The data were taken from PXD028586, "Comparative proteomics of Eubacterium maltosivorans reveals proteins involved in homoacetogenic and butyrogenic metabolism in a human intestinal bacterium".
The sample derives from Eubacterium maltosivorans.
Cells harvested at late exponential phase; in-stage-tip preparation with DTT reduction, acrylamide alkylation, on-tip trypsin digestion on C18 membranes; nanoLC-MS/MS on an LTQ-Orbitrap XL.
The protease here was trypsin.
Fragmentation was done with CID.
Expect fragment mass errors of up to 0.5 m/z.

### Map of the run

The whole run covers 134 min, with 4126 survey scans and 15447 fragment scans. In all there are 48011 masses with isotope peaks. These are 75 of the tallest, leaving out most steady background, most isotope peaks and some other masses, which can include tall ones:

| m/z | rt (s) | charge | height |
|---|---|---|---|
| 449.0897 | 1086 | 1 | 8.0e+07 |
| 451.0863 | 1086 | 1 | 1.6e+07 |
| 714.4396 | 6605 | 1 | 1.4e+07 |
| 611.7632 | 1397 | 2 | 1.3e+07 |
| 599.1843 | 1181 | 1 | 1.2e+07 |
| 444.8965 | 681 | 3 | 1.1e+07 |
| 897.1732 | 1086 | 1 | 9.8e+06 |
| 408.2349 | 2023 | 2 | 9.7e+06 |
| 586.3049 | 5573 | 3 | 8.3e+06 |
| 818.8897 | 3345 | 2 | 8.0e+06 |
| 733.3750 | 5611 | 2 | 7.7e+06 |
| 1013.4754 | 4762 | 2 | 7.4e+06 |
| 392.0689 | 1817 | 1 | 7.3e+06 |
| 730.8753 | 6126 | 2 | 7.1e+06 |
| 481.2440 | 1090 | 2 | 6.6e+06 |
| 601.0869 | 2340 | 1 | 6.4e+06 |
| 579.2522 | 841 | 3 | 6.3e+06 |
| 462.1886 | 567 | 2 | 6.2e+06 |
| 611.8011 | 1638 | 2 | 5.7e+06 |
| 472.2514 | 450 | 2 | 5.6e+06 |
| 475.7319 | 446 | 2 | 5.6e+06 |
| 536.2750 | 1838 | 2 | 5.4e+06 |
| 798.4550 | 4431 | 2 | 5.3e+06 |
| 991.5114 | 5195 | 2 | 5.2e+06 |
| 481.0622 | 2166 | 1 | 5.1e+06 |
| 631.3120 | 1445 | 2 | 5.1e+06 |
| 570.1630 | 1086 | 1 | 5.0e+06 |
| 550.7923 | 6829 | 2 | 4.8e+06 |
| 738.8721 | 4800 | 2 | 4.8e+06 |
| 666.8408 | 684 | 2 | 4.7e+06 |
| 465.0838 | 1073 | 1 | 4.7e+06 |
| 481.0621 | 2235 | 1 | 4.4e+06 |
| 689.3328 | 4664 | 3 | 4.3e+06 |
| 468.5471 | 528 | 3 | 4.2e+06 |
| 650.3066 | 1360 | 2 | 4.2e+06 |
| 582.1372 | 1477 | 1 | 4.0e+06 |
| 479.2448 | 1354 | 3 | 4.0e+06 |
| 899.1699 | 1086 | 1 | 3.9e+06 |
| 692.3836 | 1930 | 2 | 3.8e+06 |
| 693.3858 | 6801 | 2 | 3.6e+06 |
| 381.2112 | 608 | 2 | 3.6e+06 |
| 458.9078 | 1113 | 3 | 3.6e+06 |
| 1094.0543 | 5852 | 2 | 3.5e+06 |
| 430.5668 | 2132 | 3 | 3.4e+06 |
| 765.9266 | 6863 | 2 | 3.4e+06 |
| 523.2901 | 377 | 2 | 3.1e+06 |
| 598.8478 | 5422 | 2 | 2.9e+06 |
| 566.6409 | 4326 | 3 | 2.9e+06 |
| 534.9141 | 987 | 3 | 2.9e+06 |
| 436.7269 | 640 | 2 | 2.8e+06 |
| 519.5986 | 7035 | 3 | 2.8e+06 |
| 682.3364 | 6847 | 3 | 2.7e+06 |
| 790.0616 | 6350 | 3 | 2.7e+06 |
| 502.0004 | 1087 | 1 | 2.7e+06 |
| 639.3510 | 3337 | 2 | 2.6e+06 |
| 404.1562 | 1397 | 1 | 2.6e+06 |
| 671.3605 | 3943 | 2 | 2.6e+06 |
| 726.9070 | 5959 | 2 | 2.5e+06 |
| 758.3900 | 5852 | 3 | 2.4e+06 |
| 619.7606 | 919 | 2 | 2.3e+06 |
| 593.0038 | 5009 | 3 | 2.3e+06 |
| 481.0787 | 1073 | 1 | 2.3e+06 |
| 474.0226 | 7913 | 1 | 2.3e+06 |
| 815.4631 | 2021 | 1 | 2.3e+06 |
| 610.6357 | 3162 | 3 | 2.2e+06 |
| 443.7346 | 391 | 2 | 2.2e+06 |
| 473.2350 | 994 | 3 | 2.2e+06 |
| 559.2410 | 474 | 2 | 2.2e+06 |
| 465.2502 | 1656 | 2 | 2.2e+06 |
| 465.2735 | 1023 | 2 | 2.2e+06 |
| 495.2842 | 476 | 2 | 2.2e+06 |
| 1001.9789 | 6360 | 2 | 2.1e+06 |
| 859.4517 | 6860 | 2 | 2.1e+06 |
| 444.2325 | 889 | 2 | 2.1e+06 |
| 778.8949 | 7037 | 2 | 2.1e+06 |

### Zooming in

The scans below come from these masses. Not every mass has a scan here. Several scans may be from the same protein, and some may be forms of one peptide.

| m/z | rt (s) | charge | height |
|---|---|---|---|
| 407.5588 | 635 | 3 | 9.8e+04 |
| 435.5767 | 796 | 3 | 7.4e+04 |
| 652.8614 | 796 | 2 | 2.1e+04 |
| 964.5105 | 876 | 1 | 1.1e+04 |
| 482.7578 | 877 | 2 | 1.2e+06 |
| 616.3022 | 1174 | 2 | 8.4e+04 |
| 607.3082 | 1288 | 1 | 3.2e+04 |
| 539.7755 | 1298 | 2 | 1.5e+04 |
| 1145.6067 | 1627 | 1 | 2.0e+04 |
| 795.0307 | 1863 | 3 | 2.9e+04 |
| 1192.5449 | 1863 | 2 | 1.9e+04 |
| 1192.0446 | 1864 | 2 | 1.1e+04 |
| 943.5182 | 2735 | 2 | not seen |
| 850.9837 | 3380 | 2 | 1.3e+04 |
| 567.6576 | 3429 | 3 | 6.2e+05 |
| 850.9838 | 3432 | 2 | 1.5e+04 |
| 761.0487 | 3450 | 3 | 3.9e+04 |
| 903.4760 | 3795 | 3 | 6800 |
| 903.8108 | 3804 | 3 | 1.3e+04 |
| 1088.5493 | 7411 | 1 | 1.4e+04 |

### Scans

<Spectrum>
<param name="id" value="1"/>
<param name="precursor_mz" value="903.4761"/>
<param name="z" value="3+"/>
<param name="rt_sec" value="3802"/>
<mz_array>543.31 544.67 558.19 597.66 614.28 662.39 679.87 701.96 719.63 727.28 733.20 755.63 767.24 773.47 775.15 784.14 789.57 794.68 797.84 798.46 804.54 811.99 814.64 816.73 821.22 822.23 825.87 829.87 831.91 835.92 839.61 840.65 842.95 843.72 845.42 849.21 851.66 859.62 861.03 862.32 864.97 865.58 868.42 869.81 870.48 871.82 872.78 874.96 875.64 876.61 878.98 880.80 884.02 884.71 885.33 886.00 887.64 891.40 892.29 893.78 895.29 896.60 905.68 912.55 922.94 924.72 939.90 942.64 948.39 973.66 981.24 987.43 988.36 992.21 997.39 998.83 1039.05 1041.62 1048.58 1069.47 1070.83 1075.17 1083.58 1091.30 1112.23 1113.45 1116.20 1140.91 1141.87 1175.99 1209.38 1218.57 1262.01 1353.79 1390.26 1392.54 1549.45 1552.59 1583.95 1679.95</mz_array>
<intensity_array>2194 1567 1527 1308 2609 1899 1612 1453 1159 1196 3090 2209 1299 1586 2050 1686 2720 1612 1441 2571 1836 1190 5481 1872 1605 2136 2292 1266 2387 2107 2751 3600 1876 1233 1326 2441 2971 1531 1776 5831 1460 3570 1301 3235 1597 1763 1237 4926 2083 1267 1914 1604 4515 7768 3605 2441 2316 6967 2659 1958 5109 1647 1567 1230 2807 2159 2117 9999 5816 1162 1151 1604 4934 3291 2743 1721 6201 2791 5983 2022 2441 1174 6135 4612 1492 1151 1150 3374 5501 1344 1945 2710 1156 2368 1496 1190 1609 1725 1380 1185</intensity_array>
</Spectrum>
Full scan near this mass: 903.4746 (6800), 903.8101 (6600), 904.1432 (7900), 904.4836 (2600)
Likeliest peptide: VSIKTDATGDKEYTGTVQSIAPTAVR (99%)
Labelled peaks: 543.31 = y5, 614.28 = y6, 755.63 = b14²⁺, 784.14 = b15²⁺, 814.64 = y8, 861.03 = y16²⁺, 874.96 = b17-H2O²⁺, 884.02 = b17²⁺, 942.64 = y9, 948.39 = b18²⁺, 988.36 = b10, 1039.05 = b20-H2O²⁺, 1041.62 = y10, 1083.58 = b21²⁺, 1140.91 = y22²⁺, 1262.01 = y24²⁺

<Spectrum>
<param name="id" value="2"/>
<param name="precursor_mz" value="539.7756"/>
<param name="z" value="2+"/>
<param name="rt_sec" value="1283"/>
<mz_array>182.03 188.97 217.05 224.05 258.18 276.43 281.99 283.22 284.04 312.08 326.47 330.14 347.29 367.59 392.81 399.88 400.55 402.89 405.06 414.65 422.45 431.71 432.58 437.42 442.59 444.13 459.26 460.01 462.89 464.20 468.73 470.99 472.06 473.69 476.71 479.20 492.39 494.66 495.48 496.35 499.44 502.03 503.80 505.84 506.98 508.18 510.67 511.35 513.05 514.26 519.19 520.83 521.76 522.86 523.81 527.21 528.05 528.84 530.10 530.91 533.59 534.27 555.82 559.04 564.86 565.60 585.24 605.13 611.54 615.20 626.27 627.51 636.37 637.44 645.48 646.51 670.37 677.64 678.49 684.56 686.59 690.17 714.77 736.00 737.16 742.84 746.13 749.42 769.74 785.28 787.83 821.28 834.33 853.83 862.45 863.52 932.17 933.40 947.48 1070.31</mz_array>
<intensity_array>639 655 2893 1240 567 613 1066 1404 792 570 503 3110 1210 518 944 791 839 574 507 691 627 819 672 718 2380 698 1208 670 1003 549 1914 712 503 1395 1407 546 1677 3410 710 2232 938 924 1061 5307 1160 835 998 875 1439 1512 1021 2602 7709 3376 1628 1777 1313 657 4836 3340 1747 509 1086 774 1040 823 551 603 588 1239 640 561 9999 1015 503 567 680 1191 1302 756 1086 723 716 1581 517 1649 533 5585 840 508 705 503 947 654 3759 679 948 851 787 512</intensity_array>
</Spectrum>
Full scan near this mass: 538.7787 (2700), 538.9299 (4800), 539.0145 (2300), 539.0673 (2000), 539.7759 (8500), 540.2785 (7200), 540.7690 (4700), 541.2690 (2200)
Likeliest peptide: SELIAAM(+15.99)AEK (99%)
Labelled peaks: 217.05 = b2, 258.18 = y2-H2O, 283.22 = y5²⁺, 312.08 = b3-H2O, 330.14 = b3, 347.29 = y3, 431.71 = y8²⁺, 496.35 = y9²⁺ or b5-H2O, 514.26 = b5, 585.24 = b6, 636.37 = y6, 637.44 = y6+i, 749.42 = y7, 785.28 = b8-H2O, 862.45 = y8, 863.52 = y8+i

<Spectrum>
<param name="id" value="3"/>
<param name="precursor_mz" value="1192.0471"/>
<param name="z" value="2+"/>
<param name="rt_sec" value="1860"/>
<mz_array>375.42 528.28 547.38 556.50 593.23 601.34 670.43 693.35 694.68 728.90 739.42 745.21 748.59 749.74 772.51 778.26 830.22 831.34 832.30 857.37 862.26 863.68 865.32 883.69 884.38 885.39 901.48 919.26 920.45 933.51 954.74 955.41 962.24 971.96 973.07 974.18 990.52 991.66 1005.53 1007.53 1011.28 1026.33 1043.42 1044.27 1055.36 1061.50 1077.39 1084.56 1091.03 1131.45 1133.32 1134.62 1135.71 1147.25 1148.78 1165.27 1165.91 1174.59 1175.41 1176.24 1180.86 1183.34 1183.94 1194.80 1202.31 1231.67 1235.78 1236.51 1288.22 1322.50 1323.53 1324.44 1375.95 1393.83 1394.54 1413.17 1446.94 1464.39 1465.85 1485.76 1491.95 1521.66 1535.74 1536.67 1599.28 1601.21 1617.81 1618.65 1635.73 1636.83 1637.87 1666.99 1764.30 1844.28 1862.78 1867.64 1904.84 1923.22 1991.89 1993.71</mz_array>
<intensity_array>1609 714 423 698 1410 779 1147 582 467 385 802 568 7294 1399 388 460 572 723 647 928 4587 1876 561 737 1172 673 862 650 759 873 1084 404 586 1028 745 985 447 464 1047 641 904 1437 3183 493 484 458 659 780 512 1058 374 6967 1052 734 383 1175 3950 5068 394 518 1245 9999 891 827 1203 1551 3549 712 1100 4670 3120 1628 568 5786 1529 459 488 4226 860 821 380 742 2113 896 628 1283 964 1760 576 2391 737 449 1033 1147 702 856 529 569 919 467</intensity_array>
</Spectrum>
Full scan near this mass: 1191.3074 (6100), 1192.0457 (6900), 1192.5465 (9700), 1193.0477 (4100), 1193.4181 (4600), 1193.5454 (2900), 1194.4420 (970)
Likeliest peptide: QSSASGTGATAAASTGSQNPEFEAR (99%)
Labelled peaks: 375.42 = y3, 601.34 = b7-H2O, 748.59 = y6, 749.74 = y6+i, 831.34 = b10-NH3, 862.26 = y7, 901.48 = b11-H2O, 933.51 = y19²⁺, 962.24 = y20²⁺, 1005.53 = y21²⁺, 1061.50 = b13, 1084.56 = y23²⁺, 1131.45 = b14-NH3, 1134.62 = y10, 1135.71 = y10+i, 1148.78 = b14, 1183.34 = precursor-H2O²⁺, 1183.94 = precursor-NH3²⁺, 1231.67 = b15-H2O, 1235.78 = y11, 1322.50 = y12, 1323.53 = y12+i, 1393.83 = y13, 1464.39 = y14, 1521.66 = b18, 1535.74 = y15, 1536.67 = y15+i, 1617.81 = b19-H2O, 1618.65 = b19-NH3 or y16-H2O, 1635.73 = b19, 1636.83 = y16, 1637.87 = y16+i, 1904.84 = y20-H2O, 1991.89 = b22-NH3 or y21-H2O

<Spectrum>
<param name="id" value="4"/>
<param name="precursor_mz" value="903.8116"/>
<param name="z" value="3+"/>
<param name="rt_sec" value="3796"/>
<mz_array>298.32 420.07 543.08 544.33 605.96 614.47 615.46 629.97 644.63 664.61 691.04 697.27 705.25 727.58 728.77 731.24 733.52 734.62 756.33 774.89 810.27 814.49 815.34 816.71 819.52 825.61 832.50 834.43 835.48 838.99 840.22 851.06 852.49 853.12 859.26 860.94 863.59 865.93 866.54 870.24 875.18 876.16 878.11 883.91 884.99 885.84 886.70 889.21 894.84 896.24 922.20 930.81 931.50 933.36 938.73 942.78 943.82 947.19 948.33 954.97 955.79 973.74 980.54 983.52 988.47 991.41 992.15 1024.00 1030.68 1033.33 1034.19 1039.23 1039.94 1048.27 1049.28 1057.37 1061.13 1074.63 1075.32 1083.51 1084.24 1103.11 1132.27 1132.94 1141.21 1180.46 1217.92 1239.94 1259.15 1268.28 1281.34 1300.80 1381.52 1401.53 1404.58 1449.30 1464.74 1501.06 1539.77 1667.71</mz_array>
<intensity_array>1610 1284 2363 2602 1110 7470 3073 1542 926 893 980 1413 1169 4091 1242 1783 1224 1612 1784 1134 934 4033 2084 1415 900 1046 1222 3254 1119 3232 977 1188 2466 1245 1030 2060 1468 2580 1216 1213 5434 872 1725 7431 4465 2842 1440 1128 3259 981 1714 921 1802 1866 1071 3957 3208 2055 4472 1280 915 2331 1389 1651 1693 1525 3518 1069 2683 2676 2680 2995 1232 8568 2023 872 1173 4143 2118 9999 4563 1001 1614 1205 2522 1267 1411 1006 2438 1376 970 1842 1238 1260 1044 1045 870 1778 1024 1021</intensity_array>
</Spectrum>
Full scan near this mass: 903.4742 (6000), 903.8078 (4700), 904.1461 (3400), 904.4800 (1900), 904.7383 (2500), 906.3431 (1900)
Likeliest peptide: VSIKTDATGDKEYTGTVQSIAPTAVR via the M+1 peak (99%)
Labelled peaks: 614.47 = y6, 615.46 = y6+i, 644.63 = b6, 705.25 = b13²⁺, 727.58 = y7, 728.77 = y7+i, 814.49 = y8, 815.34 = y8+i, 816.71 = b8, 825.61 = b16-H2O²⁺, 834.43 = b16²⁺, 860.94 = y16²⁺, 875.18 = b17-H2O²⁺, 883.91 = b17²⁺, 942.78 = y9, 947.19 = y18²⁺, 948.33 = b18²⁺, 988.47 = b10, 1033.33 = y20²⁺, 1039.23 = b20-H2O²⁺, 1048.27 = b20²⁺, 1074.63 = b21-H2O²⁺, 1083.51 = b21²⁺, 1132.27 = b22²⁺ or y22-H2O²⁺, 1141.21 = y22²⁺, 1300.80 = y13

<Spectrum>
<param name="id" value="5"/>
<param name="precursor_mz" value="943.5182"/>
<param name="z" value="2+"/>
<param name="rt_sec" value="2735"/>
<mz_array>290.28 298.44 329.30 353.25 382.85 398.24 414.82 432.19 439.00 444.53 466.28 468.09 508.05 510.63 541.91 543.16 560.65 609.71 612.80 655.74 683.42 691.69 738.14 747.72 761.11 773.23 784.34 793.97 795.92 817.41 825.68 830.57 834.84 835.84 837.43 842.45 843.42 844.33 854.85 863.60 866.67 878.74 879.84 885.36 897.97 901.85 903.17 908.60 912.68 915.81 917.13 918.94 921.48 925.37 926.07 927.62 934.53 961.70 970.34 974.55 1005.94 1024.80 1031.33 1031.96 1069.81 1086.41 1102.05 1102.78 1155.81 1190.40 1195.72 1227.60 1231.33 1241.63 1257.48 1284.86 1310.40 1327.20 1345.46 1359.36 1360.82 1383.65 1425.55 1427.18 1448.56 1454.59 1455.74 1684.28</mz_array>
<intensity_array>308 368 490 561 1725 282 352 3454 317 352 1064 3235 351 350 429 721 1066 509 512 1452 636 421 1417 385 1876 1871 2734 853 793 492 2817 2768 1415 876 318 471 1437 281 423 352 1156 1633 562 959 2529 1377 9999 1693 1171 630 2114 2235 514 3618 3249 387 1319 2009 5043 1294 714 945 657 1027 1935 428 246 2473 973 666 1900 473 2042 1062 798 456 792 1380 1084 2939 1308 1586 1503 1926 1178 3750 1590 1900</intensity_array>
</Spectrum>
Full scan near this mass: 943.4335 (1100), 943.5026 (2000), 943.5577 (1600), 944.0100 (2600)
Likeliest peptide: VVTNIKEADVGTVQPGMK (90%)
Labelled peaks: 432.19 = y4, 543.16 = y5-NH3, 784.34 = b7, 793.97 = y15²⁺, 817.41 = y8, 837.43 = b8-H2O, 934.53 = precursor-H2O²⁺, 970.34 = b9, 1031.33 = y10, 1227.60 = b12, 1231.33 = y12, 1359.36 = y13, 1454.59 = b14, 1455.74 = b14+i

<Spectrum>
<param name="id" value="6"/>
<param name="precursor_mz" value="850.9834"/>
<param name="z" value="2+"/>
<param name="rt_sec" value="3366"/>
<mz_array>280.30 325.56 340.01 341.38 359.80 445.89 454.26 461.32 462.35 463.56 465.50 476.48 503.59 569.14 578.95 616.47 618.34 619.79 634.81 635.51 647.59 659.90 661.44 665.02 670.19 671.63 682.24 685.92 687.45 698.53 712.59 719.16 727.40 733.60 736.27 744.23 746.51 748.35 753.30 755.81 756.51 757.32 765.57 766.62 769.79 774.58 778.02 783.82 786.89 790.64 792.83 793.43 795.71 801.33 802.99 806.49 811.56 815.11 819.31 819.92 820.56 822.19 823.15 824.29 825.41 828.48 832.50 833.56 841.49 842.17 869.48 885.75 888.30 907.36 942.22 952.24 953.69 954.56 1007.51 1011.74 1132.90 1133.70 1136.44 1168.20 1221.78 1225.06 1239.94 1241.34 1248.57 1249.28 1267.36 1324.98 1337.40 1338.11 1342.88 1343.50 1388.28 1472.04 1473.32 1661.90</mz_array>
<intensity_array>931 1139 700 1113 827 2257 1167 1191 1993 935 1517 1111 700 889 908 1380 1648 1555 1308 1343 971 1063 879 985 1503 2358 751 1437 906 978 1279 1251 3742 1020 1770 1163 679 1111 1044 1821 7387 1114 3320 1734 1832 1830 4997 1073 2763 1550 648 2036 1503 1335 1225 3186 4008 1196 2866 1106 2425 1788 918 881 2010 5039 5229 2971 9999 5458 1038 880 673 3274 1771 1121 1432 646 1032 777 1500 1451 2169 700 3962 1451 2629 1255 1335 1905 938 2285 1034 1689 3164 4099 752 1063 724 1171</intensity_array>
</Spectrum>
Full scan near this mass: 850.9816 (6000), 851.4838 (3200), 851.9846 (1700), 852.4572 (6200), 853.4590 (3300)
Likeliest peptide: TKEPIEIAASKAPAFK (99%)
Labelled peaks: 341.38 = b3-H2O, 445.89 = y9²⁺, 462.35 = y4, 661.44 = y6, 698.53 = b6, 748.35 = y7, 778.02 = b15²⁺, 793.43 = b7-H2O, 811.56 = b7, 841.49 = precursor-H2O²⁺, 953.69 = b9, 954.56 = b9+i, 1132.90 = y11, 1221.78 = b12-H2O, 1239.94 = b12, 1342.88 = y13, 1472.04 = y14

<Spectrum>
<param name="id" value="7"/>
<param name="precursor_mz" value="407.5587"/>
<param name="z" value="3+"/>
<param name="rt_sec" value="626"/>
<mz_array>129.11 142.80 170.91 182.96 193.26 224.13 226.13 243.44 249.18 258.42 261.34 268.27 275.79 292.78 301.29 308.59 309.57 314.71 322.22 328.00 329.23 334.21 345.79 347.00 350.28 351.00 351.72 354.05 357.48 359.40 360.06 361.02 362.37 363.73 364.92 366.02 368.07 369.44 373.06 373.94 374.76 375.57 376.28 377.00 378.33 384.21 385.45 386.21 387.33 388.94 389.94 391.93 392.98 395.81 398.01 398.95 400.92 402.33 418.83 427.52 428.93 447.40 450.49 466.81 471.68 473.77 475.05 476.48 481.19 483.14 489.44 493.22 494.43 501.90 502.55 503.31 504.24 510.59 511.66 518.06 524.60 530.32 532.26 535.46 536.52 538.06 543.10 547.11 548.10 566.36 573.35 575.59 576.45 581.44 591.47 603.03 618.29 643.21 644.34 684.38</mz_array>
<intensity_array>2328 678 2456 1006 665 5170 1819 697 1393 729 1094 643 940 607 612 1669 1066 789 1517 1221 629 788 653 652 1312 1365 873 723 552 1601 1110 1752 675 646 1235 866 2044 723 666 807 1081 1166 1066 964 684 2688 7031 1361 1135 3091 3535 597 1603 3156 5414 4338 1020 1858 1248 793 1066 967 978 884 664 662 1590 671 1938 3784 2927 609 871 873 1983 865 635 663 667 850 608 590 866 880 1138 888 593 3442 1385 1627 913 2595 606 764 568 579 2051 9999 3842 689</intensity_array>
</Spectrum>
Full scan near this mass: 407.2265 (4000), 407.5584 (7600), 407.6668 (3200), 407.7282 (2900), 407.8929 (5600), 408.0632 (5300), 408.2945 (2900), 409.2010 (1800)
Likeliest peptide: AGKAFKDELNK (80%)
Labelled peaks: 261.34 = y2, 373.94 = y6²⁺, 447.40 = y7²⁺, 483.14 = y8²⁺, 538.06 = b10²⁺ or y9-H2O²⁺, 547.11 = y9²⁺, 575.59 = y10²⁺, 618.29 = y5

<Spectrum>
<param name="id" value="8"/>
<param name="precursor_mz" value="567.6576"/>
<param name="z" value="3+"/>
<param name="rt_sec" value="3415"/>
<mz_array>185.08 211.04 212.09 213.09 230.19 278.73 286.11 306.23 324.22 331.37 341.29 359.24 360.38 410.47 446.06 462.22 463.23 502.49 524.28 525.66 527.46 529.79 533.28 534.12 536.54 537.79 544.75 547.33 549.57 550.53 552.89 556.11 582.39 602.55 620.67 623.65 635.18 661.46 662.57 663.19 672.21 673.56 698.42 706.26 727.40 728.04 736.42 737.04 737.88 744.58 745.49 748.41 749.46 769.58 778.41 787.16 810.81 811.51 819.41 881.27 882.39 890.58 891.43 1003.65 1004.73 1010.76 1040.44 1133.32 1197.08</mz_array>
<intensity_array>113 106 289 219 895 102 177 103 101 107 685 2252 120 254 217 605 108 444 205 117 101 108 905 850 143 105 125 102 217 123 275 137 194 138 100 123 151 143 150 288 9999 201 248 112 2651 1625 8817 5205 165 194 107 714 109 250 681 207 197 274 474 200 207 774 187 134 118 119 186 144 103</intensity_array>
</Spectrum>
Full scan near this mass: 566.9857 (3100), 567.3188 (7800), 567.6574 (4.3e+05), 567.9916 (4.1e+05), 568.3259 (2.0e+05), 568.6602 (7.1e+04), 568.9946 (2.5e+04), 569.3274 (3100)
Same neutral mass as scan 6, at another charge. The peaks in common include scan 6's b6, b7, y4, y7 and y9²⁺.
Likeliest peptide: TKEPIEIAASKAPAFK (99%)
Labelled peaks: 212.09 = b2-H2O, 230.19 = b2, 341.29 = b3-H2O, 359.24 = b3, 360.38 = b3+i, 410.47 = y8²⁺, 446.06 = y9²⁺, 462.22 = y4, 463.23 = y4+i, 502.49 = y10²⁺, 533.28 = y5, 672.21 = y13²⁺, 698.42 = b6, 727.40 = y14-H2O²⁺, 736.42 = y14²⁺, 748.41 = y7, 749.46 = y7+i, 811.51 = b7, 819.41 = y8, 882.39 = b8, 890.58 = y9, 891.43 = y9+i

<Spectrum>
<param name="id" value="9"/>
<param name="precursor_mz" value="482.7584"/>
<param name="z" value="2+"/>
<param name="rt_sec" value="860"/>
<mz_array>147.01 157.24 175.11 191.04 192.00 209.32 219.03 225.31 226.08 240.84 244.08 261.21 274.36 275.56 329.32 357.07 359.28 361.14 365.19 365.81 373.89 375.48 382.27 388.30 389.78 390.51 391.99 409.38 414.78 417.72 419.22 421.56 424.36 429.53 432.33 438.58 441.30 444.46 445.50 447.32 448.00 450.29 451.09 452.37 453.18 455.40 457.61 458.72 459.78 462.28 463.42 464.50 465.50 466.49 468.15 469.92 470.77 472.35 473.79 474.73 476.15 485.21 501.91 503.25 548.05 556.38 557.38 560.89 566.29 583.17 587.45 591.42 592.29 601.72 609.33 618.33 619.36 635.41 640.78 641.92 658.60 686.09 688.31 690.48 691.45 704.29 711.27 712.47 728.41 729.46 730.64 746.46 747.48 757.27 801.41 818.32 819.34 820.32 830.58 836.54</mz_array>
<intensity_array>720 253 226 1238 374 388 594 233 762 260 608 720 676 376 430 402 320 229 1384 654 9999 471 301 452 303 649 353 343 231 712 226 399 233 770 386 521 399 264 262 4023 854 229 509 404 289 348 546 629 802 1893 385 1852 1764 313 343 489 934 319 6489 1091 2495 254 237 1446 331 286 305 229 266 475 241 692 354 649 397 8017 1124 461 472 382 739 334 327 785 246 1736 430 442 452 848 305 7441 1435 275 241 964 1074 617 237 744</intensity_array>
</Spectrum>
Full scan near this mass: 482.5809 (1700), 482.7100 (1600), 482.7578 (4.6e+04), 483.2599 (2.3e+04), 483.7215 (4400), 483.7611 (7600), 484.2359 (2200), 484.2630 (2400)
Likeliest peptide: AFKDELNK (99%)
Labelled peaks: 147.01 = y1, 191.04 = a2, 219.03 = b2, 261.21 = y2, 373.89 = y6²⁺, 447.32 = y7²⁺, 462.28 = b4, 463.42 = b4+i, 473.79 = precursor-H2O²⁺, 503.25 = y4, 618.33 = y5, 619.36 = y5+i, 704.29 = b6, 728.41 = y6-H2O, 729.46 = y6-NH3, 730.64 = y6-NH3+i, 746.46 = y6, 747.48 = y6+i, 818.32 = b7

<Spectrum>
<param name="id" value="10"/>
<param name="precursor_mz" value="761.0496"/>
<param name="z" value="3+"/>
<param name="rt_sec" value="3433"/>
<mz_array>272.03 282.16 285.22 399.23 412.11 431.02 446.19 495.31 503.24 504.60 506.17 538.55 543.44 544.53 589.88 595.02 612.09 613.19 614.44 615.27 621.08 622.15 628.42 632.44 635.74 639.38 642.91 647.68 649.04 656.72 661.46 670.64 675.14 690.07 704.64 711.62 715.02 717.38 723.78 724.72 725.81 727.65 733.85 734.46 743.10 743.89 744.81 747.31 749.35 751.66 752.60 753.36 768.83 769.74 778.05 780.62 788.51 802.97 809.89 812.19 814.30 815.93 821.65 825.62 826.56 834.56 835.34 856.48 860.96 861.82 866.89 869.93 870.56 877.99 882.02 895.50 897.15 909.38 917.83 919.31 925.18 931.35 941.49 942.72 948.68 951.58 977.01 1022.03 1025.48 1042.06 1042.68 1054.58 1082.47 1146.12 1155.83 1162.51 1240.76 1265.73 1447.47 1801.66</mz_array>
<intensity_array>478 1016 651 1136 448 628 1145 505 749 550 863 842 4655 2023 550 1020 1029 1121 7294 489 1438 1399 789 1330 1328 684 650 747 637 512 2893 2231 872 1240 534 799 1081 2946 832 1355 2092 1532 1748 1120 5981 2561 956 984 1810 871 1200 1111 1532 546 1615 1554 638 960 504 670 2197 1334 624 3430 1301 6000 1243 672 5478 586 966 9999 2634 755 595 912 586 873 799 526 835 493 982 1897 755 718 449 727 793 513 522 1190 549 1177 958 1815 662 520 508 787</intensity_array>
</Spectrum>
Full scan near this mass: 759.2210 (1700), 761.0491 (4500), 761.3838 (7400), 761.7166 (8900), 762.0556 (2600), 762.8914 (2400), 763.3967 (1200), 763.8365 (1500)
Compared with scan 1, this peptide measures about 427.28 Da lighter. Recurring here: that scan's y5, y6, y9 and y16²⁺. Moved by the same mass, divided by the ion's charge: scan 1's b17²⁺ to 670.64 (b13²⁺ here), b18²⁺ to 734.46 (b14²⁺ here), b21²⁺ to 869.93 (b17²⁺ here).
Likeliest peptide: TDATGDKEYTGTVQSIAPTAVR (90%)
Labelled peaks: 446.19 = b5 or y4, 543.44 = y5, 544.53 = y5+i, 612.09 = b12-H2O²⁺, 614.44 = y6, 615.27 = y6+i, 621.08 = b12²⁺, 661.46 = b13-H2O²⁺ or a7, 670.64 = b13²⁺, 727.65 = y7 or y21³⁺, 734.46 = b14²⁺, 778.05 = b15²⁺, 825.62 = b16-H2O²⁺, 834.56 = b16²⁺, 860.96 = y16²⁺, 869.93 = b17²⁺, 942.72 = y9, 1082.47 = b10, 1240.76 = b12

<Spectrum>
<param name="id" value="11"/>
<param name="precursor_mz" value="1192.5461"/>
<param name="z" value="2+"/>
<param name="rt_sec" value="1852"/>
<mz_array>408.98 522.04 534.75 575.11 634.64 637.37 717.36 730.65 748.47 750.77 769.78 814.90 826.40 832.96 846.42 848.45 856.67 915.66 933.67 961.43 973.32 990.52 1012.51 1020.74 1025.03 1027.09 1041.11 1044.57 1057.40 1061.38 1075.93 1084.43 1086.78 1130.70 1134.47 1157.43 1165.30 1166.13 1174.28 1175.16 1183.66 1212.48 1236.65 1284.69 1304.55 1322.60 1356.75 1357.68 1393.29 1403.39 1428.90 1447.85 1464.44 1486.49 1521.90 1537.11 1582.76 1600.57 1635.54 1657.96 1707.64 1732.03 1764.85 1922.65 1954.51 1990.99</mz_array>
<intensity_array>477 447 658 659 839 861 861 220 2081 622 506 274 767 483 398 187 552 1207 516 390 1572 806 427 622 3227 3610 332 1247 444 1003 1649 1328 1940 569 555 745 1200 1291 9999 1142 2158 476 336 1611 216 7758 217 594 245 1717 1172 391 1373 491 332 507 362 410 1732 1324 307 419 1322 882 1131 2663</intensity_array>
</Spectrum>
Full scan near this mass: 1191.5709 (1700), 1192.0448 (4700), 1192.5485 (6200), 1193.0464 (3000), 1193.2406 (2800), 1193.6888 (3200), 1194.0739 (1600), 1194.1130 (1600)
Likeliest peptide: QSSASGTGATAAASTGSQNPEFEAR via the M+1 peak (99%)
Labelled peaks: 522.04 = y4, 748.47 = y6, 848.45 = b10, 933.67 = y19²⁺, 973.32 = b12-NH3 or y8-NH3, 990.52 = y8 or b12, 1041.11 = y22²⁺, 1044.57 = b13-NH3, 1061.38 = b13, 1084.43 = y23²⁺, 1134.47 = y10, 1304.55 = y12-H2O, 1322.60 = y12, 1464.44 = y14, 1635.54 = b19, 1707.64 = y17, 1764.85 = y18, 1922.65 = y20, 1990.99 = b22-H2O

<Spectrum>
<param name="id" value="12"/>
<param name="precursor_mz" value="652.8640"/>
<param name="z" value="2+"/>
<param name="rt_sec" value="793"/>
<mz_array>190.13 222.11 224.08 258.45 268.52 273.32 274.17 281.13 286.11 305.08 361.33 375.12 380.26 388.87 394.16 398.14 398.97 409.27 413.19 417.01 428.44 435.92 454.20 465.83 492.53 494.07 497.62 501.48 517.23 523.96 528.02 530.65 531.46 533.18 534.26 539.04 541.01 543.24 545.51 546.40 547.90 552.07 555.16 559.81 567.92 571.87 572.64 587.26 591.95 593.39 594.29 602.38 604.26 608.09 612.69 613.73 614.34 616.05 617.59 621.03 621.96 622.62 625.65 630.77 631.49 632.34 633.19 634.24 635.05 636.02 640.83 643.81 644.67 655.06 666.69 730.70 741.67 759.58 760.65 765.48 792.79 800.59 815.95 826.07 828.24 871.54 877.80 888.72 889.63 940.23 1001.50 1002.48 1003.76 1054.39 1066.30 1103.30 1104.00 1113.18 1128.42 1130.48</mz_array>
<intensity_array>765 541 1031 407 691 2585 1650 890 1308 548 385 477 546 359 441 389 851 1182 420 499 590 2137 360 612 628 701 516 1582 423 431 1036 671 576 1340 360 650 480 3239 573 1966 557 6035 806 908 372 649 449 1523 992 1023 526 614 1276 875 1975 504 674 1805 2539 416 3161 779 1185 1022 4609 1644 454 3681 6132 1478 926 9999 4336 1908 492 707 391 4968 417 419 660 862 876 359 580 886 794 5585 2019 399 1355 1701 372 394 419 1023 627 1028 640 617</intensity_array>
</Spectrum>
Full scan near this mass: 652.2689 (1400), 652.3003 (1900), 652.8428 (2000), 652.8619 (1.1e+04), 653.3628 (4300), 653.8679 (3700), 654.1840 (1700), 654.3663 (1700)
Likeliest peptide: TTTLEKTNLQR (99%)
Labelled peaks: 501.48 = y8²⁺, 546.40 = b5, 552.07 = y9²⁺, 614.34 = y5-NH3, 631.49 = y5, 632.34 = y5+i, 643.81 = precursor-H2O²⁺, 759.58 = y6, 760.65 = y6+i, 871.54 = b8-H2O or y7-NH3, 888.72 = y7, 1001.50 = y8, 1002.48 = b9

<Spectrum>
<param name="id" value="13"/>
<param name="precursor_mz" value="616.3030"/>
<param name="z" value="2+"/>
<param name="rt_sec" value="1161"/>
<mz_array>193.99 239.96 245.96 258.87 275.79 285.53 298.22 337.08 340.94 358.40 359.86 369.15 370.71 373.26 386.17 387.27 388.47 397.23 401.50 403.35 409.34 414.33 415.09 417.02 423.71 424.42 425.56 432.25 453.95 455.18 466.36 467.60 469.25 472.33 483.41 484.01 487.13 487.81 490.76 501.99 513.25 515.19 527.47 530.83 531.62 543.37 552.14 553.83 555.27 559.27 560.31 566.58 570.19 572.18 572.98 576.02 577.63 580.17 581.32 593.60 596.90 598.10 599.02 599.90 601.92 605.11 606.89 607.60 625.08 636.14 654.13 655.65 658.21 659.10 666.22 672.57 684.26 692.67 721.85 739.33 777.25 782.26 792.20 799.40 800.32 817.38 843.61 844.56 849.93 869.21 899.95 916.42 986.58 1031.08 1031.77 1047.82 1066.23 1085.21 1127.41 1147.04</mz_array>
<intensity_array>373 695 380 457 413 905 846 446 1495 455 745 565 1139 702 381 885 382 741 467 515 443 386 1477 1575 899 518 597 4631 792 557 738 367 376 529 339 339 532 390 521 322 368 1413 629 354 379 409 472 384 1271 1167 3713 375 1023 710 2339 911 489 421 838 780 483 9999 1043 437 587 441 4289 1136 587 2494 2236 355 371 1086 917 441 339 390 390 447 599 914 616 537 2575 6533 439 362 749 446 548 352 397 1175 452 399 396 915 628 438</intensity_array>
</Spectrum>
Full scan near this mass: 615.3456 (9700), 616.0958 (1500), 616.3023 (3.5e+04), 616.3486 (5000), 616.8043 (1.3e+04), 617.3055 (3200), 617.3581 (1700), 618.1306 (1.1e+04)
Against scan 5, the neutral mass is about 654.43 Da lighter. The peaks in common include that scan's y4 and y8. Moved by the same mass: that scan's b12 to 572.98 (b6 here), b14 to 800.32 (b8 here).
Likeliest peptide: EADVGTVQPGMK (99%)
Labelled peaks: 387.27 = a4, 397.23 = b4-H2O, 415.09 = b4, 432.25 = y4, 555.27 = b6-H2O, 560.31 = y5, 572.98 = b6, 606.89 = precursor-H2O²⁺, 654.13 = b7-H2O, 659.10 = y6, 782.26 = b8-H2O, 799.40 = y8-H2O, 800.32 = b8, 817.38 = y8, 916.42 = y9

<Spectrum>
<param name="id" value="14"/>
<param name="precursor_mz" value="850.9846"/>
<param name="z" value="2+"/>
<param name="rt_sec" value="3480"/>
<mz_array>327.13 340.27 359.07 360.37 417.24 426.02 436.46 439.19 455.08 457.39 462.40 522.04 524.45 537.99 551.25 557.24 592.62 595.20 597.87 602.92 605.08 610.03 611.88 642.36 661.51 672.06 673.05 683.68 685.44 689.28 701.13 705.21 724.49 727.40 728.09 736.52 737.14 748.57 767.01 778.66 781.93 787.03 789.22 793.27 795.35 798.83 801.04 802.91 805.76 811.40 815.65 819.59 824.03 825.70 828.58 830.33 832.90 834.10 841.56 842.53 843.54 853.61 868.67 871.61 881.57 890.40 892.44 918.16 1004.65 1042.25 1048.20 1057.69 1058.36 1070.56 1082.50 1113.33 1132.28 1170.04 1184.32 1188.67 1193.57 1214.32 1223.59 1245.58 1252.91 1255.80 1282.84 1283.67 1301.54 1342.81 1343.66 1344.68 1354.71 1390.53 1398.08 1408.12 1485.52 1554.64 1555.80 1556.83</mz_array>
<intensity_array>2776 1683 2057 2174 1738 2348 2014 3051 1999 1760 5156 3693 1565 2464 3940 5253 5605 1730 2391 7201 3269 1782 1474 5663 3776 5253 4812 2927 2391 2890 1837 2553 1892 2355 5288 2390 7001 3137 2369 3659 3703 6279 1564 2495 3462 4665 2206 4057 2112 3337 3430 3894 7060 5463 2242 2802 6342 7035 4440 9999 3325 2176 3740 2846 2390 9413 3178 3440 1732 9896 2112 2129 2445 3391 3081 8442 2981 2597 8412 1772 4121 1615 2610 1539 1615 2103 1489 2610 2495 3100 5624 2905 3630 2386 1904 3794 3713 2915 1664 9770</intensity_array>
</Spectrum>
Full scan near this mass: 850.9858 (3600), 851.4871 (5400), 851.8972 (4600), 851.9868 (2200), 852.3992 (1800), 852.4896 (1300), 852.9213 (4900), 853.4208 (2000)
The same precursor as scan 6, but 2 min later. Recurring here: scan 6's b7, y4, y6, y7 and y13.
Likeliest peptide: TKEPIEIAASKAPAFK (99%)
Labelled peaks: 359.07 = b3, 439.19 = b4-NH3, 462.40 = y4, 551.25 = b5-H2O, 661.51 = y6, 672.06 = y13²⁺, 736.52 = y14²⁺, 748.57 = y7, 811.40 = b7, 819.59 = y8, 890.40 = y9, 1245.58 = y12, 1342.81 = y13

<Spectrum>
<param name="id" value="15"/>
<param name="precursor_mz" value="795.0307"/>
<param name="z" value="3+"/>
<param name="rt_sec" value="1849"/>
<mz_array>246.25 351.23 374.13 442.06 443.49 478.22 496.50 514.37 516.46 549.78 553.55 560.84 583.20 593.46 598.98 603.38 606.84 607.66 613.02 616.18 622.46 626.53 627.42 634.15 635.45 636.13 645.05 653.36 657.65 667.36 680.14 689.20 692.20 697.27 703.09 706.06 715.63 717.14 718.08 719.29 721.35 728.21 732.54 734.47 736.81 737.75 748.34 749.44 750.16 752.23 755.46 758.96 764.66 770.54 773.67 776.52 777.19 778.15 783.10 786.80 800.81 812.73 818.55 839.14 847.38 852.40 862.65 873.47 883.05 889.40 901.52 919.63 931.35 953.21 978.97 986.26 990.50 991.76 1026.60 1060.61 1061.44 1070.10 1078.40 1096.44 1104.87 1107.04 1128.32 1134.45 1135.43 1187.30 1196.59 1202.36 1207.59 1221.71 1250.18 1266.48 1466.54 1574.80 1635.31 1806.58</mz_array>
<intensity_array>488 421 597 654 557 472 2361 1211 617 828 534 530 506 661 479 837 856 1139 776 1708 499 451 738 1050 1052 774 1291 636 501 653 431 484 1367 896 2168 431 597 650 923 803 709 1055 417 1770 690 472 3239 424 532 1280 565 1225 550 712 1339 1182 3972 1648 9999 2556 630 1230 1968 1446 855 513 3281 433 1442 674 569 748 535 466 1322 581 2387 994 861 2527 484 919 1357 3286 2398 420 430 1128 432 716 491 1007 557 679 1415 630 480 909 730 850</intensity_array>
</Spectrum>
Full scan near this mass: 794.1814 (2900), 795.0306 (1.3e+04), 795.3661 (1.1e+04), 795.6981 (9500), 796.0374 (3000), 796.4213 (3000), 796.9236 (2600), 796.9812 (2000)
The same neutral mass as scan 3, at another charge and at about the same time. Shared peaks include scan 3's y6, y7 and y10.
Likeliest peptide: QSSASGTGATAAASTGSQNPEFEAR (90%)
Labelled peaks: 246.25 = y2, 374.13 = b4, 645.05 = b16-H2O²⁺, 697.27 = y13²⁺ or b17²⁺, 748.34 = y6, 749.44 = y6+i, 818.55 = b19²⁺, 862.65 = y7, 883.05 = y18²⁺, 901.52 = b11-H2O, 919.63 = b11, 931.35 = b21²⁺, 990.50 = y8 or b12, 1060.61 = b23-H2O²⁺ or y9-NH3, 1096.44 = b24-H2O²⁺, 1104.87 = b24²⁺, 1128.32 = y24²⁺, 1134.45 = y10, 1135.43 = y10+i

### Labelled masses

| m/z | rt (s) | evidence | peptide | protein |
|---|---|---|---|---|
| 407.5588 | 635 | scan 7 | AGKAFKDELNK (uncertain) | HU family DNA-binding protein (A0A4P9C9X5), if the peptide is right |
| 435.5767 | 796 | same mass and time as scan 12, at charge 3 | TTTLEKTNLQR | YknX-like beta-barrel domain-containing protein (A0A4V1GLJ6) |
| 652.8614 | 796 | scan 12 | TTTLEKTNLQR | YknX-like beta-barrel domain-containing protein (A0A4V1GLJ6) |
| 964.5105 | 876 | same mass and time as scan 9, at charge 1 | AFKDELNK | HU family DNA-binding protein (A0A4P9C9X5) |
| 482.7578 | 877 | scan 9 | AFKDELNK | HU family DNA-binding protein (A0A4P9C9X5) |
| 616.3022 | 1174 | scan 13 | EADVGTVQPGMK | YknX-like beta-barrel domain-containing protein (A0A4V1GLJ6) |
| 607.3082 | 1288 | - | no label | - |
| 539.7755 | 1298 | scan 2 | SELIAAM(+15.99)AEK | HU family DNA-binding protein (A0A4P9C9X5) |
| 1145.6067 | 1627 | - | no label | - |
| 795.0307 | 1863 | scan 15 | QSSASGTGATAAASTGSQNPEFEAR | YknX-like beta-barrel domain-containing protein (A0A4V1GLJ6) |
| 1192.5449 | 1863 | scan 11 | QSSASGTGATAAASTGSQNPEFEAR via the M+1 peak | YknX-like beta-barrel domain-containing protein (A0A4V1GLJ6) |
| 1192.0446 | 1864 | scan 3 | QSSASGTGATAAASTGSQNPEFEAR | YknX-like beta-barrel domain-containing protein (A0A4V1GLJ6) |
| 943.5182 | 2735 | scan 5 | VVTNIKEADVGTVQPGMK | YknX-like beta-barrel domain-containing protein (A0A4V1GLJ6) |
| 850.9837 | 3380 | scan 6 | TKEPIEIAASKAPAFK | HU family DNA-binding protein (A0A4P9C9X5) |
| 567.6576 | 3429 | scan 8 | TKEPIEIAASKAPAFK | HU family DNA-binding protein (A0A4P9C9X5) |
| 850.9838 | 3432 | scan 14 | TKEPIEIAASKAPAFK | HU family DNA-binding protein (A0A4P9C9X5) |
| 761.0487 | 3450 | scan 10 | TDATGDKEYTGTVQSIAPTAVR | YknX-like beta-barrel domain-containing protein (A0A4V1GLJ6) |
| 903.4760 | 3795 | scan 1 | VSIKTDATGDKEYTGTVQSIAPTAVR | YknX-like beta-barrel domain-containing protein (A0A4V1GLJ6) |
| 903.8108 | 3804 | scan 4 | VSIKTDATGDKEYTGTVQSIAPTAVR via the M+1 peak | YknX-like beta-barrel domain-containing protein (A0A4V1GLJ6) |
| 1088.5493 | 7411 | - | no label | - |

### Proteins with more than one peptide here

- Scans 1, 3, 4, 5, 10, 11, 12, 13 and 15: 6 peptides of YknX-like beta-barrel domain-containing protein (CPZ25_001390, A0A4V1GLJ6). These scans cover residues 50-60 and 149-217 of its 340 residues.
- Scans 2, 6, 8, 9 and 14: 3 peptides of HU family DNA-binding protein (CPZ25_009200, A0A4P9C9X5). These scans cover residues 4-13, 65-80 and 84-91 of its 91 residues. Scan 7 may belong here too.